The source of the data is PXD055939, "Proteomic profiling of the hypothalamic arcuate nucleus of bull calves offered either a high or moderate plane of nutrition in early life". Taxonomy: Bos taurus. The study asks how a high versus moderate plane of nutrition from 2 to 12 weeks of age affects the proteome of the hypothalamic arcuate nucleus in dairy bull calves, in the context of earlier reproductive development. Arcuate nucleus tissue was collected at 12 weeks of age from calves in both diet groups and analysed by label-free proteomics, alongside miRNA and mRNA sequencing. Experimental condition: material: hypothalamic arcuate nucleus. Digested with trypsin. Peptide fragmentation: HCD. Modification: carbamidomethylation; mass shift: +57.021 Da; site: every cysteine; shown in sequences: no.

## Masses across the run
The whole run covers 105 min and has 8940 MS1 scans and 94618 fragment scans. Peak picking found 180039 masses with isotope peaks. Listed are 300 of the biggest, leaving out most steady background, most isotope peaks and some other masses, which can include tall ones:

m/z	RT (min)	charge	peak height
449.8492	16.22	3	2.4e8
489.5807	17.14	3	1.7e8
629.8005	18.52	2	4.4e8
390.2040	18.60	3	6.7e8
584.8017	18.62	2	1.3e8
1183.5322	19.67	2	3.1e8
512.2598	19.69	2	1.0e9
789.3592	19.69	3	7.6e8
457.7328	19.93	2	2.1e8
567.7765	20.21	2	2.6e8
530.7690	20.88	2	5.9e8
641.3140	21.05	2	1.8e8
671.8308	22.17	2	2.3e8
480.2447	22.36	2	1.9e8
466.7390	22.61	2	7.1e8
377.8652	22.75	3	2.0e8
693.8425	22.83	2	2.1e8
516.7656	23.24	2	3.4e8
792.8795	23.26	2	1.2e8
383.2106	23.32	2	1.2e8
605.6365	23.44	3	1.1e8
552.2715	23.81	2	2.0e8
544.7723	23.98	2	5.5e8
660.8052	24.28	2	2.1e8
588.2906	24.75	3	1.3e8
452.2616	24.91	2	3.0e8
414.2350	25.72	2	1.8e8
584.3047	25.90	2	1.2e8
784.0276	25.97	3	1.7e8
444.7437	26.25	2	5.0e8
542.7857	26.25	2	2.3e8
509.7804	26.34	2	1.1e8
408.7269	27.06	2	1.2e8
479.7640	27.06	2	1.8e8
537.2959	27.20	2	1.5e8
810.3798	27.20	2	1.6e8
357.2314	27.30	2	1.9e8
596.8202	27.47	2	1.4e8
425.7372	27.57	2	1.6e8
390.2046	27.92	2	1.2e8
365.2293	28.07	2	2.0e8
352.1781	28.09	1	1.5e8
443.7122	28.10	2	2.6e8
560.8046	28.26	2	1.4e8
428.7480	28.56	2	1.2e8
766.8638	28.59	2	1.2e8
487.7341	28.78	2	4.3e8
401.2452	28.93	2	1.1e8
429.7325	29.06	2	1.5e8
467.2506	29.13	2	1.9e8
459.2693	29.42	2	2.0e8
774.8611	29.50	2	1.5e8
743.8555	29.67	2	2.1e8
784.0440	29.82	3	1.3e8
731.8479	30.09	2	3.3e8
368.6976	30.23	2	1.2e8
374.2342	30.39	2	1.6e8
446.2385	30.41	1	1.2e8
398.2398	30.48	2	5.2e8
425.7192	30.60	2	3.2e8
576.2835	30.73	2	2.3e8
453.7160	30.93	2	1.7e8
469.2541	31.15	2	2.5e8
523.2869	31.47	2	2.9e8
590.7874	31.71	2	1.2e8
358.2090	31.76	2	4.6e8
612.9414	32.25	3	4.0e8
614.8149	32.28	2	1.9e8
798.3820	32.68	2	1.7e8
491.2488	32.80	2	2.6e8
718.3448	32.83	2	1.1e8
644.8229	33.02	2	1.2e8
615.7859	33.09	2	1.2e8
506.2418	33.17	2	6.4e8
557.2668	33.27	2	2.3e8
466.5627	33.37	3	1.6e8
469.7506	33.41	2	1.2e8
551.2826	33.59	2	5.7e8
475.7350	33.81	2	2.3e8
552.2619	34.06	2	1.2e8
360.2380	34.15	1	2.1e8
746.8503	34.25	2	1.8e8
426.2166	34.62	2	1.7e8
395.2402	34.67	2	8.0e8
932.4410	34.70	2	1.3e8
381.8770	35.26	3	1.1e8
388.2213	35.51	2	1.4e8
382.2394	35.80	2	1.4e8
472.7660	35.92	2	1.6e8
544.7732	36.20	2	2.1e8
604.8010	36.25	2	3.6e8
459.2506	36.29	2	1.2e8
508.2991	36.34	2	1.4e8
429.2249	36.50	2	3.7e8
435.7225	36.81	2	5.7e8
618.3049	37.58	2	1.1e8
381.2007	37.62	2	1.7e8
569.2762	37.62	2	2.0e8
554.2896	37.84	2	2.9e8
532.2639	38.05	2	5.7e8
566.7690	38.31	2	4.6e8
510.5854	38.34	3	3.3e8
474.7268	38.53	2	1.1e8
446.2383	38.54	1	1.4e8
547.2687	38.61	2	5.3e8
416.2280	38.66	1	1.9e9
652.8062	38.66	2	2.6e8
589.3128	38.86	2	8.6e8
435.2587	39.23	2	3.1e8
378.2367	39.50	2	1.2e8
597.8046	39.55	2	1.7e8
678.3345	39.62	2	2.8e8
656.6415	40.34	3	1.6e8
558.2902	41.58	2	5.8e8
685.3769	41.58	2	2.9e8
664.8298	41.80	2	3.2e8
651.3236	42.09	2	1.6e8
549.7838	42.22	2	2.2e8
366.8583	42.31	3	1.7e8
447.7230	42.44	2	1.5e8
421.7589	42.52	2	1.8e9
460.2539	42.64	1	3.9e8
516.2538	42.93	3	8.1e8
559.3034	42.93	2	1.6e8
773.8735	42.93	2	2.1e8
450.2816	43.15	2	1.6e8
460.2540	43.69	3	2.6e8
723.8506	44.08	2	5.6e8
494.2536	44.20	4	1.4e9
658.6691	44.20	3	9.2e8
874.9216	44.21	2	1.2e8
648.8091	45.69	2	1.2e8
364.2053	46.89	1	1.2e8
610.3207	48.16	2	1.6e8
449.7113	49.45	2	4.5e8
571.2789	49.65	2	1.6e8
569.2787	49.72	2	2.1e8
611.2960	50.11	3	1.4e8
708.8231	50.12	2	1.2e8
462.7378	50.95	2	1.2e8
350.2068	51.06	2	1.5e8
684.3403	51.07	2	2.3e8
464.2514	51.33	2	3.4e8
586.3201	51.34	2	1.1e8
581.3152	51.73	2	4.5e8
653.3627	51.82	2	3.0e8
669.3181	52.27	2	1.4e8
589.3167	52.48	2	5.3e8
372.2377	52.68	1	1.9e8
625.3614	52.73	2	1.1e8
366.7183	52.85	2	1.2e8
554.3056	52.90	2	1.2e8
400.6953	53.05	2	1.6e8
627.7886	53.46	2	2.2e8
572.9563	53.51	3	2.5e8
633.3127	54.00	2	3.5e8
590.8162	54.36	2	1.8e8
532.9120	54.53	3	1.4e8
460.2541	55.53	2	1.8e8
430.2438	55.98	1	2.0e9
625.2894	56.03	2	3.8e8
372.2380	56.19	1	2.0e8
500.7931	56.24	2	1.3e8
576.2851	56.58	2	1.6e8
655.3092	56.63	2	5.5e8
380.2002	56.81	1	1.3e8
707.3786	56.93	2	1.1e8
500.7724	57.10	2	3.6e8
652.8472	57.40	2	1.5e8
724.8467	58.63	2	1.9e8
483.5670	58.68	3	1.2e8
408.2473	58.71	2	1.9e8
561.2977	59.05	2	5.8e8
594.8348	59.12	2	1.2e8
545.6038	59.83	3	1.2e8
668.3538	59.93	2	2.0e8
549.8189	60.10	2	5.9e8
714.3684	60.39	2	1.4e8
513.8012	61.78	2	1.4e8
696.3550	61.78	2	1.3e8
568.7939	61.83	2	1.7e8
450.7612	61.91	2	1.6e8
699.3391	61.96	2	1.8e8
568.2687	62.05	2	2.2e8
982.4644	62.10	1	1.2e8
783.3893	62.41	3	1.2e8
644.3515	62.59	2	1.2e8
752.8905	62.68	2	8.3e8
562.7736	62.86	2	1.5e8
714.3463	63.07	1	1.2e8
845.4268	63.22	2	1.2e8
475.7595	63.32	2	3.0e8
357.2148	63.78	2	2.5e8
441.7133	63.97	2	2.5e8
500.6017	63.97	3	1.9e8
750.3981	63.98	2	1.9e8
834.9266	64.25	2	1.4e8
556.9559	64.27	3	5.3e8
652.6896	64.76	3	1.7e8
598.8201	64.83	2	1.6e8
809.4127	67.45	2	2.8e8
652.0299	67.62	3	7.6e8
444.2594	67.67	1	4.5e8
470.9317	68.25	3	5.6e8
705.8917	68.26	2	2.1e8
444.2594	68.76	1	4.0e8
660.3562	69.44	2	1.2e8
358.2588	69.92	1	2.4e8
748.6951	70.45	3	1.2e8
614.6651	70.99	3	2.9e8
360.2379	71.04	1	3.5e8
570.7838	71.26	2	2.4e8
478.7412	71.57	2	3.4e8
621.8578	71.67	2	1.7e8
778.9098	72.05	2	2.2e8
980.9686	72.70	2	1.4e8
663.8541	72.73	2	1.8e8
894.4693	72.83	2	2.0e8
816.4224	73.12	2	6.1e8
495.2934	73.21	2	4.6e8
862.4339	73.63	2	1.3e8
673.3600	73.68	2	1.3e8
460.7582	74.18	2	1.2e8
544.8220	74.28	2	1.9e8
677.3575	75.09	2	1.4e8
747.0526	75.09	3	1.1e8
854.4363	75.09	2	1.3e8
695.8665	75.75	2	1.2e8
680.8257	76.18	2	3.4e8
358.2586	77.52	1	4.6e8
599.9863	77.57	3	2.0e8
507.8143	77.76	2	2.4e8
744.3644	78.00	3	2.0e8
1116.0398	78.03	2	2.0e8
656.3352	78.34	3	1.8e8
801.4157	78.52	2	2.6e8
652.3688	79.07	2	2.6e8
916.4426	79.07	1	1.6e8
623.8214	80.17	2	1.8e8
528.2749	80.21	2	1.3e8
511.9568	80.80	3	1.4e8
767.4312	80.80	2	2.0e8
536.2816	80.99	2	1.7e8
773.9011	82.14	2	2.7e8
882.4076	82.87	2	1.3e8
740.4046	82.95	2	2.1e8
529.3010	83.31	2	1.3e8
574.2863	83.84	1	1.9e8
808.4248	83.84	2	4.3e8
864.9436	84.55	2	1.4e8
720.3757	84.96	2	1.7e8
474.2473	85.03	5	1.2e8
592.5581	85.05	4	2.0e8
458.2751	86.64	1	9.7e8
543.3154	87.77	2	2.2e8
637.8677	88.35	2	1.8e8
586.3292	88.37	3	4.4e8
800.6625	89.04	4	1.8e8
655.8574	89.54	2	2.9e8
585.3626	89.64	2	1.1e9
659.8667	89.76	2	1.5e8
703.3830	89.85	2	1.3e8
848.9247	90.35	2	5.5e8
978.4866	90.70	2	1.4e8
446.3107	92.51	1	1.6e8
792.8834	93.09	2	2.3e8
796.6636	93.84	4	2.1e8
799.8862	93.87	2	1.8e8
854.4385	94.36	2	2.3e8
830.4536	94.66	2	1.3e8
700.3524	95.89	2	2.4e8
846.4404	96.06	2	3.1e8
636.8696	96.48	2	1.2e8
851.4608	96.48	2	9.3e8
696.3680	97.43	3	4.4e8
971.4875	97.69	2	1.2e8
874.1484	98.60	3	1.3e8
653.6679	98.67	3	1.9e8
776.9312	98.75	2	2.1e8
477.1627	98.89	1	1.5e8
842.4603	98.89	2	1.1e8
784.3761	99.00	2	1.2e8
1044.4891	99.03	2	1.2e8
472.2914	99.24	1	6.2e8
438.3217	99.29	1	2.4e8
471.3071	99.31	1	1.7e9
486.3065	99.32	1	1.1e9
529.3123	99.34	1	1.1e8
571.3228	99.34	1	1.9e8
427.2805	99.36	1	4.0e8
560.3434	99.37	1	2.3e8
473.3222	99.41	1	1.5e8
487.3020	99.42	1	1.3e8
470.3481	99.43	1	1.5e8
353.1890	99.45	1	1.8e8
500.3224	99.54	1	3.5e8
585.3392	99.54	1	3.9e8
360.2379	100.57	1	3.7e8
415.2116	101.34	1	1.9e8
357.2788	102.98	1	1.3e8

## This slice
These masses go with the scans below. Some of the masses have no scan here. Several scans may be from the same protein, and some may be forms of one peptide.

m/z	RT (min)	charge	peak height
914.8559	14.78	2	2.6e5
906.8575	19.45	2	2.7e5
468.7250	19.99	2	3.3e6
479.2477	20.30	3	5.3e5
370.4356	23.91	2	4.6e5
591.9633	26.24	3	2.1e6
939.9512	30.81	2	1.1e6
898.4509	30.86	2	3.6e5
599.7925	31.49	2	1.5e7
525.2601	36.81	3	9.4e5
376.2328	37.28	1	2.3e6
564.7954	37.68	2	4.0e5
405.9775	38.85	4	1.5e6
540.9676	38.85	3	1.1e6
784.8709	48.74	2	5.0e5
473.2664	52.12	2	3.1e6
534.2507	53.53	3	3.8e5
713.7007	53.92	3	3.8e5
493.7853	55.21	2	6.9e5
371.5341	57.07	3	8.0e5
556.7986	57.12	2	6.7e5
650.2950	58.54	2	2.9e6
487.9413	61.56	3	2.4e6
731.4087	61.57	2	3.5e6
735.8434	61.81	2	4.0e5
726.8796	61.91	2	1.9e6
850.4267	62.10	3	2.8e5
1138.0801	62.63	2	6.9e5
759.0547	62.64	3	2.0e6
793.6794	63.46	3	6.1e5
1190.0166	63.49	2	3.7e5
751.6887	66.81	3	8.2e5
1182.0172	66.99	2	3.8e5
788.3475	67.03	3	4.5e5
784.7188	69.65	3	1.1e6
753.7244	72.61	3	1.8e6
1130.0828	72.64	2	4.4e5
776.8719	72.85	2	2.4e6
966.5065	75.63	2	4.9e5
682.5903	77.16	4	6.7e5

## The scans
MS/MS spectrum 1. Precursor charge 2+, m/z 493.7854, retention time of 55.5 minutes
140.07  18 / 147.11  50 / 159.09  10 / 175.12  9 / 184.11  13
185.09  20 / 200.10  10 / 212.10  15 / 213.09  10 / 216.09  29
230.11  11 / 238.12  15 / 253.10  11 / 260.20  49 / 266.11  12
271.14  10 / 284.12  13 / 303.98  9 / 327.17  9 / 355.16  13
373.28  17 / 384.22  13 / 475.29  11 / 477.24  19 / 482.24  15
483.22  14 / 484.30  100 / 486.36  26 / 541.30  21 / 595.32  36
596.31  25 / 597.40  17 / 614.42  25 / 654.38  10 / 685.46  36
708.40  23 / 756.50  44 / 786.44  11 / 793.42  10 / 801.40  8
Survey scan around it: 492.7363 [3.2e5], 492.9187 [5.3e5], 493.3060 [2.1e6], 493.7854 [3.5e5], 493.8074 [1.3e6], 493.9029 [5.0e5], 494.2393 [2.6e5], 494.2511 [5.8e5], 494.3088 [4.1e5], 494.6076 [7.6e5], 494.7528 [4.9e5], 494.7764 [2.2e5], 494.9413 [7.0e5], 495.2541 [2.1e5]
Match: LSADAALLGR
Confidence: weak
Could also be: none
Peak annotations: 175.12 = y1; 786.44 = y8

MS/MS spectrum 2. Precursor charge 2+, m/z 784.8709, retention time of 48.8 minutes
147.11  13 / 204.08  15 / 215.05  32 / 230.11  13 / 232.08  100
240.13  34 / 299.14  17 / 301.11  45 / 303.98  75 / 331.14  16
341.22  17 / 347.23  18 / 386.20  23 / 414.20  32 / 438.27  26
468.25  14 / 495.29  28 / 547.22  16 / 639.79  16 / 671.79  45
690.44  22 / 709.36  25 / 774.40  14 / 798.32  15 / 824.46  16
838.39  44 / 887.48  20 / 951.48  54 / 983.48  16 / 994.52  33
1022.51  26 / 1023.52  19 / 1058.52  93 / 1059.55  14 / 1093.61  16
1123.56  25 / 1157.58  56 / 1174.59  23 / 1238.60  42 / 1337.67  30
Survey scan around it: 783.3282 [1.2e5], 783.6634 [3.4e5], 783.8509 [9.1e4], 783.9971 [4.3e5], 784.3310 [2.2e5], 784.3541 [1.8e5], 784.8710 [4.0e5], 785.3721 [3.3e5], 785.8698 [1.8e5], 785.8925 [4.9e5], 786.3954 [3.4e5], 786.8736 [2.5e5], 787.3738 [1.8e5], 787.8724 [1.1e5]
Match: ACVDTALENM(ox)TSLK
Confidence: very strong
Could also be: none
Peak annotations: 147.11 = y1; 204.08 = a2; 232.08 = b2; 331.14 = b3; 347.23 = y3; 547.22 = b5; 709.36 = y6; 774.40 = y7-CH4SO; 838.39 = y7; 887.48 = y8-CH4SO; 951.48 = y8; 1022.51 = y9; 1123.56 = y10; 1174.59 = y11-CH4SO; 1238.60 = y11; 1337.67 = y12

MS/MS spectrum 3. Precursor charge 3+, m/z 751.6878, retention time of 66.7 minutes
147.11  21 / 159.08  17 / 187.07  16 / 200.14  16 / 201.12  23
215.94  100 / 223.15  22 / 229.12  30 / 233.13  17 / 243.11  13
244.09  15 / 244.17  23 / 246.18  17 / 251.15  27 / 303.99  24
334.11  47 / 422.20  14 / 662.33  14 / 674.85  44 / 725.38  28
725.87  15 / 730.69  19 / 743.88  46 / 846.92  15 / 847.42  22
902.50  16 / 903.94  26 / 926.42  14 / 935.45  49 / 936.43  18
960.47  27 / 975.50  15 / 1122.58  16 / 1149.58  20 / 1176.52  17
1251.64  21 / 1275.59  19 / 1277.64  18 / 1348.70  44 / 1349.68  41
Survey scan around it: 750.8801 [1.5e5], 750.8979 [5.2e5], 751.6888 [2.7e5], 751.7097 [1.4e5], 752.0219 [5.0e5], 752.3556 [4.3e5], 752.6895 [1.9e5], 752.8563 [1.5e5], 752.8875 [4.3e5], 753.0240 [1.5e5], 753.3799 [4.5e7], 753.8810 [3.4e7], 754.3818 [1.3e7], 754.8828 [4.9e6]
Match: DAM(ox)LDNQTPEFFQDVNKPK
Confidence: very strong
Could also be: none
Peak annotations: 147.11 = y1; 159.08 = a2; 187.07 = b2; 244.17 = y2; 334.11 = b3; 674.85 = y11^2+; 725.38 = y12^2+; 903.94 = y15^2+; 960.47 = y16^2+; 1122.58 = y9; 1251.64 = y10; 1348.70 = y11

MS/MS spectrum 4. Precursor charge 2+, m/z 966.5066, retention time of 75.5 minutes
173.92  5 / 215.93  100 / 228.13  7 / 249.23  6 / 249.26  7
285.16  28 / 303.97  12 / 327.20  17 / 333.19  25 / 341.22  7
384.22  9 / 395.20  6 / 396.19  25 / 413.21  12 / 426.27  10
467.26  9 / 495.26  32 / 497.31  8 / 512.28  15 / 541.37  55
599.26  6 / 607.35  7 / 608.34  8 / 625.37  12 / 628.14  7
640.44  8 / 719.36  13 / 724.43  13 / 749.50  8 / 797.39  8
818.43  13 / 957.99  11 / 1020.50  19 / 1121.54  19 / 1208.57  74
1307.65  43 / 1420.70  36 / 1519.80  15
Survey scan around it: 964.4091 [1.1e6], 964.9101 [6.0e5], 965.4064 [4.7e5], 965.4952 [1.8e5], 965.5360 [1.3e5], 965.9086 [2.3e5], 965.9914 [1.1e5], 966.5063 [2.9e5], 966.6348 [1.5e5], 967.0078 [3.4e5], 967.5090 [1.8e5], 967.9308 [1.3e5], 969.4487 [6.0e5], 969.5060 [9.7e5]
Match: QGVQVLVSTSDVSALDGTR
Confidence: very strong
Could also be: none
Peak annotations: 228.13 = int(VQ); 285.16 = b3; 327.20 = int(VQV); 333.19 = y3; 341.22 = int(QVL); 384.22 = int(GVQV); 395.20 = b4-H2O; 396.19 = b4-NH3; 413.21 = b4; 495.26 = b5-NH3; 512.28 = b5; 607.35 = b6-H2O; 608.34 = b6-NH3; 625.37 = b6; 719.36 = y7; 724.43 = b7; 818.43 = y8; 957.99 = p-NH3^2+; 1020.50 = y10; 1121.54 = y11; 1208.57 = y12; 1307.65 = y13; 1420.70 = y14; 1519.80 = y15

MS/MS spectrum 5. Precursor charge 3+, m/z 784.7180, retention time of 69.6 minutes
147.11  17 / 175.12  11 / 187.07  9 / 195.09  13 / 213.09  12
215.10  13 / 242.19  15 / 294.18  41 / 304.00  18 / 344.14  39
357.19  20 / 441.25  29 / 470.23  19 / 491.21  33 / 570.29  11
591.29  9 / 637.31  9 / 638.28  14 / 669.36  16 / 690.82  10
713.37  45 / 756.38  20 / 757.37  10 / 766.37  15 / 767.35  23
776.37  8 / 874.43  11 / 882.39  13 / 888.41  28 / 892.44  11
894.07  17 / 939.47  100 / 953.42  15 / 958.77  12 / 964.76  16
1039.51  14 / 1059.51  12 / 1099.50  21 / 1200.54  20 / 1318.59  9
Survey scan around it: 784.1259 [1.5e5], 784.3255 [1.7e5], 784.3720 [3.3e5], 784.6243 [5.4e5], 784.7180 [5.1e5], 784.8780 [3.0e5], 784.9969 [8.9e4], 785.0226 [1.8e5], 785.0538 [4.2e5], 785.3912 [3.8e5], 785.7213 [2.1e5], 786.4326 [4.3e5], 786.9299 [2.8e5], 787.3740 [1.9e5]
Match: GHPLGETVTFLTCPEPQQGQR
Confidence: strong
Could also be: none
Peak annotations: 175.12 = y1; 195.09 = b2; 357.19 = y6^2+; 470.23 = y8^2+; 591.29 = b6; 713.37 = y6; 874.43 = b9-H2O; 892.44 = b9; 939.47 = y8; 1039.51 = b10; 1099.50 = y9; 1200.54 = y10

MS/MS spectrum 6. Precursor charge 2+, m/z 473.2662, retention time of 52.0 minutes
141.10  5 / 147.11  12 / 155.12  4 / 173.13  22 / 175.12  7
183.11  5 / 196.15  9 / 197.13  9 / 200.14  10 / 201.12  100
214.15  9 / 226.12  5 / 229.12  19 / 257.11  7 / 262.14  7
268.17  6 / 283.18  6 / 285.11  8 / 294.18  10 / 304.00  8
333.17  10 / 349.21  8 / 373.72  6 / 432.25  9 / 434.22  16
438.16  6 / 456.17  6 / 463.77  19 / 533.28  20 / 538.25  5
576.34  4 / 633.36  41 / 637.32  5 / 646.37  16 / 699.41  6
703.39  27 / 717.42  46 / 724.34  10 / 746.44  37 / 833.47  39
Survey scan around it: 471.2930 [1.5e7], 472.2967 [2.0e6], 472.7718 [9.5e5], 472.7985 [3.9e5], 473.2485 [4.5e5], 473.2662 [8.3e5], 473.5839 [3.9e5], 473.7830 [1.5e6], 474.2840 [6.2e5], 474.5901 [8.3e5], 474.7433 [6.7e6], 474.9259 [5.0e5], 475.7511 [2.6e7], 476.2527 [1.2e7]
Match: DIATIVADK
Confidence: very strong
Could also be: none
Peak annotations: 147.11 = y1; 201.12 = a2; 229.12 = b2; 262.14 = y2; 333.17 = y3; 432.25 = y4; 646.37 = y6; 699.41 = y7-H2O; 717.42 = y7

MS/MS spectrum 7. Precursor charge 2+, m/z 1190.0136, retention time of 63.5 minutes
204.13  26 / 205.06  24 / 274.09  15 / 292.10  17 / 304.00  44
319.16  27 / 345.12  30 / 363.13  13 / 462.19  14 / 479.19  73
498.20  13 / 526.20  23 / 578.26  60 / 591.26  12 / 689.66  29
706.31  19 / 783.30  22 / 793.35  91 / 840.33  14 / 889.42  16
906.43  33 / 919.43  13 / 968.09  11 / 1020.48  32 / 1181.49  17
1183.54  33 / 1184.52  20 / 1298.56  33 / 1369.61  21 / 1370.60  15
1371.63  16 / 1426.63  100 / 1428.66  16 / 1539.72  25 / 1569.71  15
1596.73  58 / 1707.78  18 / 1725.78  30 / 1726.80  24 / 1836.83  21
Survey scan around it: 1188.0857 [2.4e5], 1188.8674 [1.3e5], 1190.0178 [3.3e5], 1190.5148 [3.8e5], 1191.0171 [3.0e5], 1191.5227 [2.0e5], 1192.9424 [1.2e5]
Match: M(ox)GSAYQEGLGADYNLSQVCDGK
Confidence: very strong
Could also be: none
Peak annotations: 204.13 = y2; 205.06 = b2; 274.09 = b3-H2O; 292.10 = b3; 319.16 = y3; 345.12 = b4-H2O; 363.13 = b4; 462.19 = b5-CH4SO; 479.19 = y4; 526.20 = b5; 578.26 = y5; 706.31 = y6; 783.30 = b7; 793.35 = y7; 840.33 = b8; 889.42 = y8-NH3; 906.43 = y8; 1020.48 = y9; 1181.49 = p-NH3^2+; 1183.54 = y10; 1298.56 = y11; 1369.61 = y12; 1426.63 = y13; 1539.72 = y14; 1596.73 = y15; 1707.78 = y16-H2O; 1725.78 = y16; 1836.83 = y17-NH3

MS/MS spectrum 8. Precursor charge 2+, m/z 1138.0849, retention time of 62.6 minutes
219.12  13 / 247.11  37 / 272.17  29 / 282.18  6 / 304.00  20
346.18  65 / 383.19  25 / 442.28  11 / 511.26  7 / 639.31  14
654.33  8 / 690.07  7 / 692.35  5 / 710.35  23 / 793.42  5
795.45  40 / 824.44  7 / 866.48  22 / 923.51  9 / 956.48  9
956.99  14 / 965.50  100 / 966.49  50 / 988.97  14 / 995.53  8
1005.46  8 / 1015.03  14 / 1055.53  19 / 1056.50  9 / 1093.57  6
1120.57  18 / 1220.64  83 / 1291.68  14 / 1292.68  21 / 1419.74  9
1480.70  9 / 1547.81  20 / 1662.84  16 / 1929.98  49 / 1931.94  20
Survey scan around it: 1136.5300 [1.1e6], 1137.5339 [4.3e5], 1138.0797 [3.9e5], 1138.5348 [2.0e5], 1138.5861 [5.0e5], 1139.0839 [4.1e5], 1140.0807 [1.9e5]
Match: M(ox)VVPGLDGAQAPQEAPQQGLPR
Confidence: very strong
Could also be: none
Peak annotations: 219.12 = a2; 247.11 = b2; 272.17 = y2; 282.18 = b3-CH4SO; 346.18 = b3; 383.19 = int(PGLD); 442.28 = y4; 710.35 = b7-H2O; 795.45 = y7; 866.48 = y8; 956.48 = y19-H2O^2+; 956.99 = y19-NH3^2+; 965.50 = y19^2+; 966.49 = b10-H2O; 995.53 = y9; 1015.03 = y20^2+; 1055.53 = b11; 1220.64 = y11; 1291.68 = y12; 1292.68 = y12 13C; 1419.74 = y13; 1480.70 = b15; 1547.81 = y15; 1662.84 = y16; 1929.98 = y19

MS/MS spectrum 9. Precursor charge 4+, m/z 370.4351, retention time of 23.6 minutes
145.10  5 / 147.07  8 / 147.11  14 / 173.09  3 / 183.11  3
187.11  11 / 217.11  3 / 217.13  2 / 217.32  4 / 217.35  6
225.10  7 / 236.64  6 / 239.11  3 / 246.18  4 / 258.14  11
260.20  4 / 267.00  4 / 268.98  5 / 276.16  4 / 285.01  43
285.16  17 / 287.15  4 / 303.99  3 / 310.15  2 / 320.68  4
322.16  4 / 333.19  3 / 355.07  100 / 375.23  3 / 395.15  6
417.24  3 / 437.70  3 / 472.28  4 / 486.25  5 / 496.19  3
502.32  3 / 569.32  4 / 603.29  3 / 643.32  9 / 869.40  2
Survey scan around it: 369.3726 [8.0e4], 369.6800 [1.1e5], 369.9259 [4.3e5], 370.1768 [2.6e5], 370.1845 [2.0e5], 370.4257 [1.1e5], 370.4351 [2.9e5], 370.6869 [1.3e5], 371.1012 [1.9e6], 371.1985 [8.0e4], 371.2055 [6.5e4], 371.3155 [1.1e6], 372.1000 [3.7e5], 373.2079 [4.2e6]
Match: no reliable match

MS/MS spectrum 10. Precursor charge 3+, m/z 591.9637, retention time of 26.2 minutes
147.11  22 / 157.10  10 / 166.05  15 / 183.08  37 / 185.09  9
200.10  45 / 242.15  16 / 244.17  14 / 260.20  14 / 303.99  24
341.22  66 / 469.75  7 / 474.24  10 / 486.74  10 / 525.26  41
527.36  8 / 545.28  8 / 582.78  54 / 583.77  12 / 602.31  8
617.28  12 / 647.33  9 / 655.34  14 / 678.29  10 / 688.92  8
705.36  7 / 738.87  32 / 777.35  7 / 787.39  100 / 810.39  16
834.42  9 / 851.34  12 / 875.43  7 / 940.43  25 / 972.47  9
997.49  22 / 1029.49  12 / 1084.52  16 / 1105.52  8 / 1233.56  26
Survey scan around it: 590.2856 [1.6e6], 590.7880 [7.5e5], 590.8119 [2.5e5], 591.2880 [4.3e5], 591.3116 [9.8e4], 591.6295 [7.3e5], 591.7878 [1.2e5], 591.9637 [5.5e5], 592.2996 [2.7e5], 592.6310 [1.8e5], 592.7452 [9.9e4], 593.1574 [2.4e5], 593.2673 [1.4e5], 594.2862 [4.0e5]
Match: AQPPAAHAGPGYGEQPPK with an M+1 precursor
Confidence: very strong
Could also be: none
Peak annotations: 147.11 = y1; 183.08 = b2-NH3; 200.10 = b2; 244.17 = y2; 341.22 = y3; 474.24 = int(PPAAH); 486.74 = y9^2+; 525.26 = y16^3+; 655.34 = y6; 738.87 = y15^2+; 787.39 = y16^2+; 875.43 = y8; 972.47 = y9; 1029.49 = y10

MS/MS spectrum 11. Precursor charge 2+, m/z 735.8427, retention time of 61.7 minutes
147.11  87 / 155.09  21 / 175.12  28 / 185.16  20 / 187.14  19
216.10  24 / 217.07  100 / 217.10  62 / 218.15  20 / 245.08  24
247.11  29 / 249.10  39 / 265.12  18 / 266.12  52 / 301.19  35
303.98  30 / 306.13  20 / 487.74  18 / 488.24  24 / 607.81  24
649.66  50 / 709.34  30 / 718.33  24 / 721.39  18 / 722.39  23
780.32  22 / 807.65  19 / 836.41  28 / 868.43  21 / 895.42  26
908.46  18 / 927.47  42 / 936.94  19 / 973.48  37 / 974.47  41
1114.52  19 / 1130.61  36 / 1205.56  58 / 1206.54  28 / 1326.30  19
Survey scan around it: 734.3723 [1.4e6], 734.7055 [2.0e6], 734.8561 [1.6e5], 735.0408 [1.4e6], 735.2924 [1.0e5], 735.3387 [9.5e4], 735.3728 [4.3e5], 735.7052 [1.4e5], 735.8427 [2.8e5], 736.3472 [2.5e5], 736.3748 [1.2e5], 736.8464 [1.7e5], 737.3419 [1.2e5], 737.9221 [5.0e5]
Match: HQYFWGYAEAAK
Confidence: strong
Could also be: none
Peak annotations: 147.11 = y1; 218.15 = y2; 249.10 = b2-NH3; 266.12 = b2; 709.34 = y7; 895.42 = y8; 1205.56 = y10

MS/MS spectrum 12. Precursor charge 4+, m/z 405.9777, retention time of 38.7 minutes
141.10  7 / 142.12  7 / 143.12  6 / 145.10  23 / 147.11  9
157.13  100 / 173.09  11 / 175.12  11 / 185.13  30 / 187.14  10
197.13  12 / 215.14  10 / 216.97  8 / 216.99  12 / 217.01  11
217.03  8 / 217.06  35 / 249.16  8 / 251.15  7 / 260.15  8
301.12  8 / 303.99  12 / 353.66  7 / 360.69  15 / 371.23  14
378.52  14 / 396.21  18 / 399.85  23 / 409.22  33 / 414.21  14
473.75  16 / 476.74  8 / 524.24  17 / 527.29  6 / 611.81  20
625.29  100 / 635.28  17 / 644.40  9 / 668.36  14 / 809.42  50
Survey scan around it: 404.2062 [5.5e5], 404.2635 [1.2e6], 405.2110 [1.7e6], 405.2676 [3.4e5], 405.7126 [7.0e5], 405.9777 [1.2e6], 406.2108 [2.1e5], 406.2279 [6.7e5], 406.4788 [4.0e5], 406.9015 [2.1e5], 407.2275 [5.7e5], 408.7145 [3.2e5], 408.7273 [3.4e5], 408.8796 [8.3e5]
Match: ITAIYIHPATHQQK
Confidence: strong
Could also be: none
Peak annotations: 147.11 = y1; 187.14 = a2; 197.13 = b2-H2O; 215.14 = b2; 396.21 = y7-H2O^2+; 414.21 = int(YIH); 473.75 = y8^2+; 527.29 = int(IYIH); 611.81 = y10^2+; 668.36 = y11^2+; 809.42 = y7

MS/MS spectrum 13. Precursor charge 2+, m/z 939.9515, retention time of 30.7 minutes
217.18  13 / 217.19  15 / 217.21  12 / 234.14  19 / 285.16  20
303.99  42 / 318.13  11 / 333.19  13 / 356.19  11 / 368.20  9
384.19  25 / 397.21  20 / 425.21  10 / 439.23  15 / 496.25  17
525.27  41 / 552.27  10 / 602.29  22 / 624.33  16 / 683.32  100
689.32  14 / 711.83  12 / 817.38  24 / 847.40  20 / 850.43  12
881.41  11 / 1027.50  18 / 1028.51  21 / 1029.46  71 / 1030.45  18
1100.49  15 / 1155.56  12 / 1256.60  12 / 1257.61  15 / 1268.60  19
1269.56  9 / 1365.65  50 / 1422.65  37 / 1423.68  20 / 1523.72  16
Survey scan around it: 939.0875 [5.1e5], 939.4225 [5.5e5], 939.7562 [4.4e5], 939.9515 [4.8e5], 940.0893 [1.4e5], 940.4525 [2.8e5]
Match: AAAAATGPPAAPDGASPGDSAR
Confidence: very strong
Could also be: none
Peak annotations: 285.16 = b4; 333.19 = y3; 356.19 = b5; 439.23 = b6-H2O; 496.25 = b7-H2O; 602.29 = y6; 683.32 = y15^2+; 689.32 = y7; 711.83 = y16^2+; 817.38 = y9; 850.43 = b11; 1029.46 = y11; 1100.49 = y12; 1268.60 = y14; 1365.65 = y15; 1422.65 = y16; 1523.72 = y17

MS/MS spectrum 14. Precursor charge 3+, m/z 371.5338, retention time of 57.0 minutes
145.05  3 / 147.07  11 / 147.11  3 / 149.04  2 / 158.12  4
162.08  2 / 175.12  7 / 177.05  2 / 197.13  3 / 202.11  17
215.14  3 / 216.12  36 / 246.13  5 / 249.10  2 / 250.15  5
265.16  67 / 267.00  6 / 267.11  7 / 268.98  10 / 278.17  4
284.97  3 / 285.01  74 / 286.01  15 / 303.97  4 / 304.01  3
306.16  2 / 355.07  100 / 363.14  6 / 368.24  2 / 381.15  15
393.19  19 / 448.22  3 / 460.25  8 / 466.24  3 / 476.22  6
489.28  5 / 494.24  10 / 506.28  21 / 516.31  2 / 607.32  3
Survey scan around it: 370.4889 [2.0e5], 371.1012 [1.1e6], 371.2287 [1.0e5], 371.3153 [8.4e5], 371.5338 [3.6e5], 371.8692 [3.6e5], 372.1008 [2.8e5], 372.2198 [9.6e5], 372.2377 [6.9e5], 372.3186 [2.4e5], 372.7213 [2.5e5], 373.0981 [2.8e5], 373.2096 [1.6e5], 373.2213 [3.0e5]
Match: EHNLLLSMR
Confidence: very strong
Could also be: none
Peak annotations: 175.12 = y1; 249.10 = b2-H2O; 267.11 = b2; 306.16 = y2; 363.14 = b3-H2O; 381.15 = b3; 393.19 = y3; 466.24 = a4; 476.22 = b4-H2O; 494.24 = b4; 506.28 = y4; 607.32 = b5

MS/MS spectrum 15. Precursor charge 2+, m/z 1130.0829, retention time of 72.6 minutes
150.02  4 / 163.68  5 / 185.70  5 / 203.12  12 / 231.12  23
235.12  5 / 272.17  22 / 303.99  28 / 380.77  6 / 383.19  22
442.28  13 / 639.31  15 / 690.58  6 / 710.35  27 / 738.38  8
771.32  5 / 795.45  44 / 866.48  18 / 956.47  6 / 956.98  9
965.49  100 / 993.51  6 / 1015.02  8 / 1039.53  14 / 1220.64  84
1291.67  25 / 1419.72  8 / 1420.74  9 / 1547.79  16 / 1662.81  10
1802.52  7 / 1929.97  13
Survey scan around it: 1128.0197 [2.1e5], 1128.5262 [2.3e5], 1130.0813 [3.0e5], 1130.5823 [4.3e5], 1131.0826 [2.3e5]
Compared with scan 8, this peptide measures about 16.00 Da lighter. Recurring here: scan 8's y11, y12, y13, y15, y16, y19, y19^2+ and y20^2+. Shifted by that mass: that scan's b11 to 1039.53.
Match: MVVPGLDGAQAPQEAPQQGLPR
Confidence: very strong
Could also be: none
Peak annotations: 203.12 = a2; 231.12 = b2; 272.17 = y2; 383.19 = int(PGLD); 442.28 = y4; 795.45 = y7; 866.48 = y8; 956.47 = y19-H2O^2+; 956.98 = y19-NH3^2+; 965.49 = y19^2+; 1015.02 = y20^2+; 1039.53 = b11; 1220.64 = y11; 1291.67 = y12; 1419.72 = y13; 1547.79 = y15; 1662.81 = y16; 1929.97 = y19

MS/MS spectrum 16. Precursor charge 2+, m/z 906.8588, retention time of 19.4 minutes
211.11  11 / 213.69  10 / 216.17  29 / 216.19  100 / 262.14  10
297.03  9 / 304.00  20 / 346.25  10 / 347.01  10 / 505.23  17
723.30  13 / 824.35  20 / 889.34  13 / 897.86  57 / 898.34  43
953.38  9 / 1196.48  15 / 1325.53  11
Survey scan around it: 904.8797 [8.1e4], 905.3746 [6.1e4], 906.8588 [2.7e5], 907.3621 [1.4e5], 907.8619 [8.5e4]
Match: QEETENEETSMNEDK
Confidence: very strong
Could also be: none
Peak annotations: 262.14 = y2; 505.23 = y4; 723.30 = y6; 824.35 = y7; 897.86 = p-H2O^2+; 898.34 = p-NH3^2+; 953.38 = y8; 1196.48 = y10; 1325.53 = y11

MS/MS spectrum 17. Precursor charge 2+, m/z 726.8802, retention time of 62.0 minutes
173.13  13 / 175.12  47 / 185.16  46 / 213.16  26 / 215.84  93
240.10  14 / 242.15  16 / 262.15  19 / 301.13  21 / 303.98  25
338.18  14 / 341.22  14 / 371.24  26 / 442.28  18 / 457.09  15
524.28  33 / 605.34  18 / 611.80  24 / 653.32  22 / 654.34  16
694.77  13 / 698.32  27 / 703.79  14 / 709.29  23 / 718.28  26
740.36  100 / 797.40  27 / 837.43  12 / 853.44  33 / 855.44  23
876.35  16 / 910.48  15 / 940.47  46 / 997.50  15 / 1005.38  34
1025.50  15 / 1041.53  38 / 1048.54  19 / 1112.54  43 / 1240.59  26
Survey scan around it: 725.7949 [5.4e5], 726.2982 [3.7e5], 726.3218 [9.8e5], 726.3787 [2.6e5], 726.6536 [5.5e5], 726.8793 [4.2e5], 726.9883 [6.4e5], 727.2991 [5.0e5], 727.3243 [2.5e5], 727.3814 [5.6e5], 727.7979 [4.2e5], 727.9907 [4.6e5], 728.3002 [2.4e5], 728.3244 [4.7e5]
Match: VLQSDLVM(ox)NVYR
Confidence: very strong
Could also be: none
Peak annotations: 175.12 = y1; 185.16 = a2; 213.16 = b2; 338.18 = y2; 341.22 = b3; 611.80 = y10-H2O^2+; 698.32 = y5; 797.40 = y6; 910.48 = y7; 1025.50 = y8; 1048.54 = y9-CH4SO; 1112.54 = y9; 1240.59 = y10

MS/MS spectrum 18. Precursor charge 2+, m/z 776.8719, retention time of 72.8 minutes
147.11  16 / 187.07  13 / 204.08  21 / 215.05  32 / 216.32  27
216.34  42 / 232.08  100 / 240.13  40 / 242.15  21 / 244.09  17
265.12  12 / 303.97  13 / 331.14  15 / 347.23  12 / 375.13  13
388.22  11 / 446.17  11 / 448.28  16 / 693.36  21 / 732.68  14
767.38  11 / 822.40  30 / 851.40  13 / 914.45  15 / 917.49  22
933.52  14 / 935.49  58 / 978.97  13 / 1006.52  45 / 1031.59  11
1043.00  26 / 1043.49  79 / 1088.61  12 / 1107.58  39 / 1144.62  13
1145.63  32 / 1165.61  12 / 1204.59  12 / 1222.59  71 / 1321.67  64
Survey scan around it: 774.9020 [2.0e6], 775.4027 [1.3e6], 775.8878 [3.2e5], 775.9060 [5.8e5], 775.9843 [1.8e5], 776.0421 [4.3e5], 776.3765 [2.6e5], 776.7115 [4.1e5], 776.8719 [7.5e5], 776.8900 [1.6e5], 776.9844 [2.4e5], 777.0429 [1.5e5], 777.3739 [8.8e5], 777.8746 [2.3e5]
Relative to scan 2, the neutral mass is about 16.00 Da lighter. The peaks in common include scan 2's b2, b3, y1 and y3. Shifted by that mass: that scan's y6 to 693.36, y7 to 822.40, y8 to 935.49, y9 to 1006.52, y10 to 1107.58.
Match: ACVDTALENMTSLK
Confidence: very strong
Could also be: none
Peak annotations: 147.11 = y1; 204.08 = a2; 232.08 = b2; 331.14 = b3; 347.23 = y3; 375.13 = int(CVD); 446.17 = b4; 448.28 = y4; 693.36 = y6; 822.40 = y7; 935.49 = y8; 1006.52 = y9; 1107.58 = y10; 1204.59 = y11-H2O; 1222.59 = y11; 1321.67 = y12
Apparently also in the isolation window: DAGYGGLSLSIEGPSK/2 at m/z 775.89, with 187.07 = b2; 244.09 = b3; 388.22 = y4; 917.49 = y9; 1144.62 = y12

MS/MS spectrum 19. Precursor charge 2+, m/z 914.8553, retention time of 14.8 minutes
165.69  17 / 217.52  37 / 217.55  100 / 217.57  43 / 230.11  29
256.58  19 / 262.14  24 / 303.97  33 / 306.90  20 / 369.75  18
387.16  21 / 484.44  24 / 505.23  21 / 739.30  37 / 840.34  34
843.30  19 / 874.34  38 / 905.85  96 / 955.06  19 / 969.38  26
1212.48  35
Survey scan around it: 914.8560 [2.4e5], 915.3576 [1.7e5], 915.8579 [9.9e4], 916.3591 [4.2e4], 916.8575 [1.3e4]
Against scan 16, this peptide measures about 15.99 Da heavier. Recurring here: scan 16's y2 and y4. Shifted by that mass: that scan's y6 to 739.30, y7 to 840.34, y8 to 969.38, y10 to 1212.48.
Match: QEETENEETSM(ox)NEDK
Confidence: very strong
Could also be: none
Peak annotations: 230.11 = a2; 262.14 = y2; 387.16 = b3; 505.23 = y4; 739.30 = y6; 840.34 = y7; 843.30 = b7-NH3; 905.85 = p-H2O^2+; 969.38 = y8; 1212.48 = y10

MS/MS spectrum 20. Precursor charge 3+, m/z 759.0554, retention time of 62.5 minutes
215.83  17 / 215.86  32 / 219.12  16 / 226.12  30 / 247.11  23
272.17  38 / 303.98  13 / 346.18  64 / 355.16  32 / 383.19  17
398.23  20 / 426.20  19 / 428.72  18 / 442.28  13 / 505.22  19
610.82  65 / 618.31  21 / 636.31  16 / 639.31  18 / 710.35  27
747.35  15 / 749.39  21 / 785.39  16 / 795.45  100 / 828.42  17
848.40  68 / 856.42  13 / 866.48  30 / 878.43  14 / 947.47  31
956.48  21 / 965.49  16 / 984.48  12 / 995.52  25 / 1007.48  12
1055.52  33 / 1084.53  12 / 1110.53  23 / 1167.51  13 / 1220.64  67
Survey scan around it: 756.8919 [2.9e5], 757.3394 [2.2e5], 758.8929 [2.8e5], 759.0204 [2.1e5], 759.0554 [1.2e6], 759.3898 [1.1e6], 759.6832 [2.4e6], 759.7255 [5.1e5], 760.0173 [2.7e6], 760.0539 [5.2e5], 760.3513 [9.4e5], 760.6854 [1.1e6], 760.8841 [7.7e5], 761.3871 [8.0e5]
Same neutral mass as scan 8, in a different charge state and at about the same time. Shared peaks include scan 8's b11, y2, y4, y7, y8, y9, y11 and y19^2+.
Match: M(ox)VVPGLDGAQAPQEAPQQGLPR
Confidence: very strong
Could also be: none
Peak annotations: 219.12 = a2; 226.12 = int(PQ); 247.11 = b2; 272.17 = y2; 346.18 = b3; 355.16 = int(PQE); 383.19 = int(PGLD); 398.23 = y7^2+; 426.20 = int(APQE); 442.28 = y4; 610.82 = y11^2+; 710.35 = b7-H2O; 785.39 = b8; 795.45 = y7; 828.42 = a9; 856.42 = b9; 866.48 = y8; 965.49 = y19^2+; 984.48 = b10; 995.52 = y9; 1055.52 = b11; 1220.64 = y11
Apparently also in the isolation window: VHSPSGALEECYVTEIDQDK/3 at m/z 759.68, with 505.22 = y4; 618.31 = y5; 636.31 = b7; 747.35 = y6; 749.39 = b8; 848.40 = y7; 947.47 = y8; 1007.48 = b10; 1110.53 = y9; 1167.51 = b11

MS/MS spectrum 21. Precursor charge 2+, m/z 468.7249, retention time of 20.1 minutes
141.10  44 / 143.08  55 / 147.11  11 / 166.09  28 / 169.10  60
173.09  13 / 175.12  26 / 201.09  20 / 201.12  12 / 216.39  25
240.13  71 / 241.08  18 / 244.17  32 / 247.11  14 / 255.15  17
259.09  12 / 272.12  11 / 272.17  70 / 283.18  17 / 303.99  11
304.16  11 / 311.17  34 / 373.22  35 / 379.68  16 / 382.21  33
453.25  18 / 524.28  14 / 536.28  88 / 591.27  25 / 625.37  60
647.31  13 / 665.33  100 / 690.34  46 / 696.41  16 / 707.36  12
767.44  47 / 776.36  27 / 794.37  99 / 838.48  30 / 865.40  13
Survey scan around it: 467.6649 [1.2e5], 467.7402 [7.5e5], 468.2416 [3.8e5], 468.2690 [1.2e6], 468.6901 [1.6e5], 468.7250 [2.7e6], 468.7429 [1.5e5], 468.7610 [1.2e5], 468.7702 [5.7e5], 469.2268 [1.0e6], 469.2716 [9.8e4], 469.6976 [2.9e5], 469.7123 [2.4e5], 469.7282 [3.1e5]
Match: AAEEYTPR
Confidence: very strong
Could also be: none
Peak annotations: 143.08 = b2; 173.09 = int(AE-CO); 175.12 = y1; 201.09 = int(AE); 241.08 = int(EE-H2O); 255.15 = y2-NH3; 259.09 = int(EE); 272.12 = b3; 272.17 = y2; 373.22 = y3; 536.28 = y4; 647.31 = y5-H2O; 665.33 = y5; 776.36 = y6-H2O; 794.37 = y6; 865.40 = y7

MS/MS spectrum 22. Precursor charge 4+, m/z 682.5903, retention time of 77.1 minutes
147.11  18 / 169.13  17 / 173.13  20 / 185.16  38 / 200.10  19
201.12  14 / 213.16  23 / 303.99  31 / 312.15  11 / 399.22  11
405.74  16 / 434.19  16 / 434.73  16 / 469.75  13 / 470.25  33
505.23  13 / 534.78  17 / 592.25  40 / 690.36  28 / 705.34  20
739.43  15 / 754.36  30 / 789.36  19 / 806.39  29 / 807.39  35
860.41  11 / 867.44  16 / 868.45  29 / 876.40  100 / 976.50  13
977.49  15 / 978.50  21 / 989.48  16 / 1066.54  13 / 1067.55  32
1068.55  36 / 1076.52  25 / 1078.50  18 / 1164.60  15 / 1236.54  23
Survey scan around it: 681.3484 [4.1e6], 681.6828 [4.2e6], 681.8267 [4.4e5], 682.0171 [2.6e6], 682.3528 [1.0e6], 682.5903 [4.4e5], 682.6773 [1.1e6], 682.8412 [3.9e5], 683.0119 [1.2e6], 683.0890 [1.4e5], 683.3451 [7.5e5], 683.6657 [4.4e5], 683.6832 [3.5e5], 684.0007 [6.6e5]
Match: LFDNRYGPDPATPVDPTTAIHLCR with an M+1 precursor
Confidence: weak
Could also be: none
Peak annotations: 534.78 = y9^2+; 690.36 = y12^2+; 1068.55 = y9; 1078.50 = b9

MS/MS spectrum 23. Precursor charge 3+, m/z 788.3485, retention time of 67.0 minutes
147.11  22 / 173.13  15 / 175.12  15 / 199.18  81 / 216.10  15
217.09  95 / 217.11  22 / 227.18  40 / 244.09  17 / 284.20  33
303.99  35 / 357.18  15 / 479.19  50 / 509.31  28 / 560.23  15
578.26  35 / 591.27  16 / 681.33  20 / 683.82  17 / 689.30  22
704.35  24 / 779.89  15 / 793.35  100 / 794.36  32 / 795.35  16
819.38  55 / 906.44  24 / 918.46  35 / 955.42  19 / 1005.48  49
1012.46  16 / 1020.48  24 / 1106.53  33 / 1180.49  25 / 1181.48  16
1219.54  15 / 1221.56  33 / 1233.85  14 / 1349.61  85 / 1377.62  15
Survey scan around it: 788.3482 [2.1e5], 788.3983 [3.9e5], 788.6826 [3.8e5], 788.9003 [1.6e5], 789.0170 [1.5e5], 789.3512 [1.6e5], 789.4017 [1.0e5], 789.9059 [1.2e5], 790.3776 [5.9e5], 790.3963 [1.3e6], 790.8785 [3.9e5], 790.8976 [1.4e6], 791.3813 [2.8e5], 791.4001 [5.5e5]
Against scan 7, this peptide measures about 15.99 Da lighter. Shared peaks include that scan's y4, y5, y7, y8 and y9.
Match: MGSAYQEGLGADYNLSQVCDGK
Confidence: strong
Could also be: none
Peak annotations: 147.11 = y1; 216.10 = int(GSA); 244.09 = int(GAD); 357.18 = int(EGLG); 479.19 = y4; 578.26 = y5; 689.30 = y6-NH3; 793.35 = y7; 906.44 = y8; 1020.48 = y9; 1180.49 = b12

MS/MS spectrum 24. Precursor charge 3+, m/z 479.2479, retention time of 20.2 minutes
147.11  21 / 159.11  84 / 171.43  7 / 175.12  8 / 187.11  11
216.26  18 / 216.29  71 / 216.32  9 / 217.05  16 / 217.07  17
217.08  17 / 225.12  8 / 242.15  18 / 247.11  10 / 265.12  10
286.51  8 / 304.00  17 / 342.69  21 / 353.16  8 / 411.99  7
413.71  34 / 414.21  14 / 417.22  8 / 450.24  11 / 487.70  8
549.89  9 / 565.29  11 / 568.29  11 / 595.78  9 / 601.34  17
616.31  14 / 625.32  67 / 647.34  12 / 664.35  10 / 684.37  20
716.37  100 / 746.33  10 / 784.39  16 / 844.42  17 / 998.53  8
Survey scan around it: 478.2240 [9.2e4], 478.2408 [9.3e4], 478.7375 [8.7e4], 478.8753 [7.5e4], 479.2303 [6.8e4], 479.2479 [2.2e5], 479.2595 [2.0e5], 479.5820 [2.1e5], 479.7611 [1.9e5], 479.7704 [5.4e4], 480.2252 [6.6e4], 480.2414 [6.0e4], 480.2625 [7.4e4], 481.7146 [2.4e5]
Match: SVGGHTLHAGSEGVK
Confidence: very strong
Could also be: none
Peak annotations: 147.11 = y1; 159.11 = a2; 187.11 = b2; 353.16 = int(GGHT); 568.29 = y11^2+; 595.78 = b13^2+; 616.31 = y13-H2O^2+; 625.32 = y13^2+; 647.34 = y7; 784.39 = y8; 998.53 = y10

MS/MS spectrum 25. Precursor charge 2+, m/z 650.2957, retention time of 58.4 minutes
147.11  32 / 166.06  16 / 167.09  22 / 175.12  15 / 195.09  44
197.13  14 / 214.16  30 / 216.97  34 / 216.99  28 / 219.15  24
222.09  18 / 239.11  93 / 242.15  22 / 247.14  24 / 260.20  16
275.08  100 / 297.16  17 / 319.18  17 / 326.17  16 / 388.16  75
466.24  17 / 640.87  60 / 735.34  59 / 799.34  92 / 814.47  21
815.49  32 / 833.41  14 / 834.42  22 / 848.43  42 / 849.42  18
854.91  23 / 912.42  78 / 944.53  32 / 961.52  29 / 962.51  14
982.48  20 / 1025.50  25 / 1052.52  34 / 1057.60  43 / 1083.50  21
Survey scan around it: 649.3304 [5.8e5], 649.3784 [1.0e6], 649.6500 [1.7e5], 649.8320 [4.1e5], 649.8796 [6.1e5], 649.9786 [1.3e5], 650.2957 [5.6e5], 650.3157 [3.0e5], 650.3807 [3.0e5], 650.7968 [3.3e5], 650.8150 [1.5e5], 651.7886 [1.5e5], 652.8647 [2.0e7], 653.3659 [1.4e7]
Match: NCLLGM(ox)EFSGR
Confidence: very strong
Could also be: none
Peak annotations: 175.12 = y1; 275.08 = b2; 319.18 = y3; 388.16 = b3; 466.24 = y4; 735.34 = y7-CH4SO; 799.34 = y7; 848.43 = y8-CH4SO; 912.42 = y8; 1025.50 = y9

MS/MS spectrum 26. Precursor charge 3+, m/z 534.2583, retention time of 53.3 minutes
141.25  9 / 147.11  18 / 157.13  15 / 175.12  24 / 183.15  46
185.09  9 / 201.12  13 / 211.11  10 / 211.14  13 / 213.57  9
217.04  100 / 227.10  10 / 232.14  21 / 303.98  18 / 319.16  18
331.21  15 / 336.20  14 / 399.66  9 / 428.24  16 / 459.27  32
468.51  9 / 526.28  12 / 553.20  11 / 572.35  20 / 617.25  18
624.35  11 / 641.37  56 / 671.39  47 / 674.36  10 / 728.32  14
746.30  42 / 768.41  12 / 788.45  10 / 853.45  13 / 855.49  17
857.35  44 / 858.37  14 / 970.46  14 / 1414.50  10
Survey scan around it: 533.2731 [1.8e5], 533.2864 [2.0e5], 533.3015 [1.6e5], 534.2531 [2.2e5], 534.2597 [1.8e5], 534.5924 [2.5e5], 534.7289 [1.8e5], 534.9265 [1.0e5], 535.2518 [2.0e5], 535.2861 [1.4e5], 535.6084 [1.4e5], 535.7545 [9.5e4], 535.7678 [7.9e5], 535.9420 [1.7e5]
Match: DERSEEPSPQWLK
Confidence: strong
Could also be: none
Peak annotations: 147.11 = y1; 336.20 = y5^2+; 428.24 = y7^2+; 617.25 = b5; 671.39 = y5; 746.30 = b6; 855.49 = y7

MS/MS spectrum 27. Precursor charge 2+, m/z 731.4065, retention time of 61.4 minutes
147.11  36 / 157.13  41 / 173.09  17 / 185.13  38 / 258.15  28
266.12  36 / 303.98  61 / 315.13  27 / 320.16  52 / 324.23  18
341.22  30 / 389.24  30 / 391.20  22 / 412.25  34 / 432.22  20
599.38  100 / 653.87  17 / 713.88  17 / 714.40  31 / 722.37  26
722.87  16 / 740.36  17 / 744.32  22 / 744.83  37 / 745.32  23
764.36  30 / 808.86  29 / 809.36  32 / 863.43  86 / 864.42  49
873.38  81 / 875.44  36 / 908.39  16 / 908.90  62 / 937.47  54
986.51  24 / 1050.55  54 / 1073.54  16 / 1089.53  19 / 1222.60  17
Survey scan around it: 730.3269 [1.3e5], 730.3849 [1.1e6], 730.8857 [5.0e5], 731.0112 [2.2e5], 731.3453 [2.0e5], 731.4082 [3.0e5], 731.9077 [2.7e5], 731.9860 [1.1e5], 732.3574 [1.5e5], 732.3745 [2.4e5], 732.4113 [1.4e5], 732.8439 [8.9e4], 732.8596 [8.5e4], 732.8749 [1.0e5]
Match: HQQEQLVPILEK
Confidence: strong
Could also be: none
Peak annotations: 147.11 = y1; 258.15 = y2-H2O; 266.12 = b2; 324.23 = int(PIL); 341.22 = y6-NH3^2+; 389.24 = y3; 432.22 = b7^2+; 599.38 = y5; 653.87 = y11-H2O^2+; 764.36 = b6; 863.43 = b7

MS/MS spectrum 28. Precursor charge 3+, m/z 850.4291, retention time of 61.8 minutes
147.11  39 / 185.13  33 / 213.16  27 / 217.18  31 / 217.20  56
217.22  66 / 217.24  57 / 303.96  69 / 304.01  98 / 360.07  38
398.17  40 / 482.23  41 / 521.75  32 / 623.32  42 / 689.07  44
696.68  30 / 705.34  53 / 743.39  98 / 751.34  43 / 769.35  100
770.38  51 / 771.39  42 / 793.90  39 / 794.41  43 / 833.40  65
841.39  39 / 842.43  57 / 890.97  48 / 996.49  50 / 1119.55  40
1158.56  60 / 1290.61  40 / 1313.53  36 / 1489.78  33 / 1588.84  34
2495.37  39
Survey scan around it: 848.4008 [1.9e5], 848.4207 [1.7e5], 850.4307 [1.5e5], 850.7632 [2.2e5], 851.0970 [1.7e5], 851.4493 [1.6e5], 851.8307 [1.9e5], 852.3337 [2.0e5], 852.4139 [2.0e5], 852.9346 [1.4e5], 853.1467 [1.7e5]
Match: EREAGPEPPPPPLSVYQN(deam)GTGTVR
Confidence: moderate
Could also be: none
Peak annotations: 398.17 = b3-NH3; 482.23 = b9^2+; 521.75 = b10-H2O^2+; 705.34 = y7; 751.34 = b7-H2O; 769.35 = b7; 793.90 = y15^2+; 794.41 = y15^2+ 13C; 833.40 = y8; 842.43 = y16^2+; 890.97 = y17^2+; 996.49 = y9; 1489.78 = y14

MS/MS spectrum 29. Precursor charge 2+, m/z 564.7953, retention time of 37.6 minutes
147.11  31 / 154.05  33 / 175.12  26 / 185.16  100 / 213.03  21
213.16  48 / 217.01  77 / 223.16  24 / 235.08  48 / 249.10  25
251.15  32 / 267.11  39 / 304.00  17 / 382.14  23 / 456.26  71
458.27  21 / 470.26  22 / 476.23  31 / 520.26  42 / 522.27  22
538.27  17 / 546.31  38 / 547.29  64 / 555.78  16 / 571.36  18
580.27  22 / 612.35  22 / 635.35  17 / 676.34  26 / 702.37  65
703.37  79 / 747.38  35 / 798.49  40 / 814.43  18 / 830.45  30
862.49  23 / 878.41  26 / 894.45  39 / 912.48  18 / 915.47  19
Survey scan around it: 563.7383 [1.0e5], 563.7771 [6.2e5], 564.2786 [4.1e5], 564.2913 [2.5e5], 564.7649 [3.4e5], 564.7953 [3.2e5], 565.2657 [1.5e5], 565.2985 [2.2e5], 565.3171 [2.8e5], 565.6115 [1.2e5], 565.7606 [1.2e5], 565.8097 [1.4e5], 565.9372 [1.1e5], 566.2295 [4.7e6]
Relative to scan 14, this peptide measures about 16.00 Da heavier. Shared peaks include that scan's b2 and y1. Shifted by that mass: scan 14's y4 to 522.27.
Match: EHNLLLSM(ox)R
Confidence: very strong
Could also be: none
Peak annotations: 175.12 = y1; 249.10 = b2-H2O; 267.11 = b2; 458.27 = y4-CH4SO; 476.23 = b4-H2O; 522.27 = y4; 571.36 = y5-CH4SO; 635.35 = y5; 703.37 = b6-NH3; 862.49 = y7

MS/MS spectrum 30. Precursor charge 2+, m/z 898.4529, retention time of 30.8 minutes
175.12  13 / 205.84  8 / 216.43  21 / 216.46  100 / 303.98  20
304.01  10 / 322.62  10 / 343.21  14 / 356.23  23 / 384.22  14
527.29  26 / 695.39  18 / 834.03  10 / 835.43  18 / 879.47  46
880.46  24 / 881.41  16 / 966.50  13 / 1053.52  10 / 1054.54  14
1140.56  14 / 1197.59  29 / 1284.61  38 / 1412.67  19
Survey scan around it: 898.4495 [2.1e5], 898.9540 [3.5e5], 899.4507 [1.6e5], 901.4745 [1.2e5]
Match: AAAGLQSGSSSPSPAPSPAR
Confidence: very strong
Could also be: none
Peak annotations: 175.12 = y1; 343.21 = y3; 356.23 = a5; 384.22 = b5; 527.29 = y5; 695.39 = y7; 879.47 = y9; 966.50 = y10; 1053.52 = y11; 1140.56 = y12; 1197.59 = y13; 1284.61 = y14; 1412.67 = y15

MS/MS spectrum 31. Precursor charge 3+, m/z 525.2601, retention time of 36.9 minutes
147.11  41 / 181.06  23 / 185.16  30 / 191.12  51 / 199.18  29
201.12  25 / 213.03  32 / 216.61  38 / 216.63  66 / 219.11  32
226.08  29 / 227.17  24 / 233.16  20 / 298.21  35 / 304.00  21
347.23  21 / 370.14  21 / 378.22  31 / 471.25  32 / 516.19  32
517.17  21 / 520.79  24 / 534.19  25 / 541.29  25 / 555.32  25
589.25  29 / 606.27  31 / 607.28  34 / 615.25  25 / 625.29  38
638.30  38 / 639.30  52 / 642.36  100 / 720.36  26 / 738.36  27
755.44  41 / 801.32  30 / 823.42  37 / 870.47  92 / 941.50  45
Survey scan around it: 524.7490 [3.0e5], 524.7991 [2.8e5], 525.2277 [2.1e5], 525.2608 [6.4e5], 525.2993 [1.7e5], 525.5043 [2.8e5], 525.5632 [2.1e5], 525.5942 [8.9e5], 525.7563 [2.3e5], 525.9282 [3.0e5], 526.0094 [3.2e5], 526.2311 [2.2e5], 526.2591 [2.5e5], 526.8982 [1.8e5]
Match: QNSGM(ox)VADLSAHSLK
Confidence: very strong
Could also be: none
Peak annotations: 147.11 = y1; 201.12 = int(LS); 226.08 = b2-NH3; 347.23 = y3; 370.14 = b4-NH3; 378.22 = y7^2+; 471.25 = y9^2+; 516.19 = b5-H2O; 517.17 = b5-NH3; 520.79 = y10^2+; 534.19 = b5; 555.32 = y5; 615.25 = b6-H2O; 642.36 = y6; 755.44 = y7; 801.32 = b8-H2O; 870.47 = y8; 941.50 = y9

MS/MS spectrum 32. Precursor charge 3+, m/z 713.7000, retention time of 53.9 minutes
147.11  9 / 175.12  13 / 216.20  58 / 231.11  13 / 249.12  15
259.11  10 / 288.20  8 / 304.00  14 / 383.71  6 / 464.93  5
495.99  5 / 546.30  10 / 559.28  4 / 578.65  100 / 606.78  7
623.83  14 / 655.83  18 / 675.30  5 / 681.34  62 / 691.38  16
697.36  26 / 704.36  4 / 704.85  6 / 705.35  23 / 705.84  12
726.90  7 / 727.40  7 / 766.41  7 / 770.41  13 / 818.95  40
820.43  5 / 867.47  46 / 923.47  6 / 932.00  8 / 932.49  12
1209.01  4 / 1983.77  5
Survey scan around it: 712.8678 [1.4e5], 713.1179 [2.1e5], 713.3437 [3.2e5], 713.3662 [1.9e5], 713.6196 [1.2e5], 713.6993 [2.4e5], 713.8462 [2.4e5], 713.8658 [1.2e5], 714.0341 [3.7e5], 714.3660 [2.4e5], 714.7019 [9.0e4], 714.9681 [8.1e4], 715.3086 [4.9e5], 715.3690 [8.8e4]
Match: EFEPPSAGATVTPRPGQEIR
Confidence: strong
Could also be: none
Peak annotations: 175.12 = y1; 249.12 = a2; 259.11 = b2-H2O; 288.20 = y2; 578.65 = y17^3+; 691.38 = y13^2+; 726.90 = y14^2+; 727.40 = y14^2+ 13C; 770.41 = y15^2+; 818.95 = y16^2+; 867.47 = y17^2+; 923.47 = y18-NH3^2+; 932.00 = y18^2+

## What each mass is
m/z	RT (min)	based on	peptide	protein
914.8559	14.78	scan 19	QEETENEETSM(ox)NEDK	LNPK
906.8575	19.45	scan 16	QEETENEETSMNEDK	LNPK
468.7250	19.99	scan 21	AAEEYTPR	FASN
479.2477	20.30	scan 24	SVGGHTLHAGSEGVK	CASKIN1
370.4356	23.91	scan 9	not assigned	-
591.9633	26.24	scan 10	AQPPAAHAGPGYGEQPPK with an M+1 precursor	CASKIN1
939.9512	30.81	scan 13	AAAAATGPPAAPDGASPGDSAR	CASKIN1
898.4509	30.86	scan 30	AAAGLQSGSSSPSPAPSPAR	CASKIN1
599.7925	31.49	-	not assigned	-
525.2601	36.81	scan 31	QNSGM(ox)VADLSAHSLK	PPP1R7
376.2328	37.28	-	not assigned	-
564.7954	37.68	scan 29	EHNLLLSM(ox)R	FASN
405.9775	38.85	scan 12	ITAIYIHPATHQQK	FASN
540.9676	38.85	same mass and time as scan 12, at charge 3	ITAIYIHPATHQQK	FASN
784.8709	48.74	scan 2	ACVDTALENM(ox)TSLK	FASN
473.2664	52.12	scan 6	DIATIVADK	SBDS
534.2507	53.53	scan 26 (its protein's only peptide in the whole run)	DERSEEPSPQWLK	KIAA1671 (E1BC55) (rests on one peptide)
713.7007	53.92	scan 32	EFEPPSAGATVTPRPGQEIR	LNPK
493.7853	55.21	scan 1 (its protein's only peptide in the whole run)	LSADAALLGR (uncertain)	ABCB10, if the peptide is right (rests on one peptide)
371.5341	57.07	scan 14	EHNLLLSMR	FASN
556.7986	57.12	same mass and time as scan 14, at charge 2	EHNLLLSMR	FASN
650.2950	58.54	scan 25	NCLLGM(ox)EFSGR	FASN
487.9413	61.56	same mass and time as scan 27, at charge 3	HQQEQLVPILEK	FASN
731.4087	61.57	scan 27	HQQEQLVPILEK	FASN
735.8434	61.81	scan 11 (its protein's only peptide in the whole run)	HQYFWGYAEAAK	MGST2 (rests on one peptide)
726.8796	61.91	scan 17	VLQSDLVM(ox)NVYR	FASN
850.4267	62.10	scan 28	EREAGPEPPPPPLSVYQN(deam)GTGTVR (uncertain)	CASKIN1, if the peptide is right
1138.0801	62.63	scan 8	M(ox)VVPGLDGAQAPQEAPQQGLPR	FASN
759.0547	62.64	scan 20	M(ox)VVPGLDGAQAPQEAPQQGLPR	FASN
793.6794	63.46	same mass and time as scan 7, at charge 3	M(ox)GSAYQEGLGADYNLSQVCDGK	FASN
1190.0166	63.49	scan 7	M(ox)GSAYQEGLGADYNLSQVCDGK	FASN
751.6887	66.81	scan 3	DAM(ox)LDNQTPEFFQDVNKPK	FASN
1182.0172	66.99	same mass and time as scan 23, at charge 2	MGSAYQEGLGADYNLSQVCDGK	FASN
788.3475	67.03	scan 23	MGSAYQEGLGADYNLSQVCDGK	FASN
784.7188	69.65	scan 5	GHPLGETVTFLTCPEPQQGQR	FASN
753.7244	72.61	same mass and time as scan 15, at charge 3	MVVPGLDGAQAPQEAPQQGLPR	FASN
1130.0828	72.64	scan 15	MVVPGLDGAQAPQEAPQQGLPR	FASN
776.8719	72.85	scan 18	ACVDTALENMTSLK	FASN
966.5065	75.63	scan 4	QGVQVLVSTSDVSALDGTR	FASN
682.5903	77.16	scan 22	LFDNRYGPDPATPVDPTTAIHLCR with an M+1 precursor (uncertain)	FASN, if the peptide is right

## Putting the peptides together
- Scans 2, 3, 4, 5, 7, 8, 12, 14, 15, 17, 18, 20, 21, 23, 25, 27 and 29: 12 peptides of Fatty acid synthase (FASN, A0ABI0NT64). These scans cover residues 1067-1080, 1120-1131, 1174-1195, 1241-1254, 1365-1385, 1511-1522, 1611-1621, 1950-1968, 1992-2010, 2184-2192, 2444-2451 and 2465-2486 of its 2526 residues. Scan 22 may belong here too.
- Scans 10, 13, 24 and 30: 4 peptides of Caskin-1 (CASKIN1, F1MB71). These scans cover residues 399-413, 446-463, 1299-1318 and 1361-1382 of its 1443 residues. Scan 28 may belong here too.
- Scans 16, 19 and 32: 2 peptides of Endoplasmic reticulum junction formation protein lunapark (LNPK, F6RBJ1). These scans cover residues 148-167 and 394-408 of its 446 residues.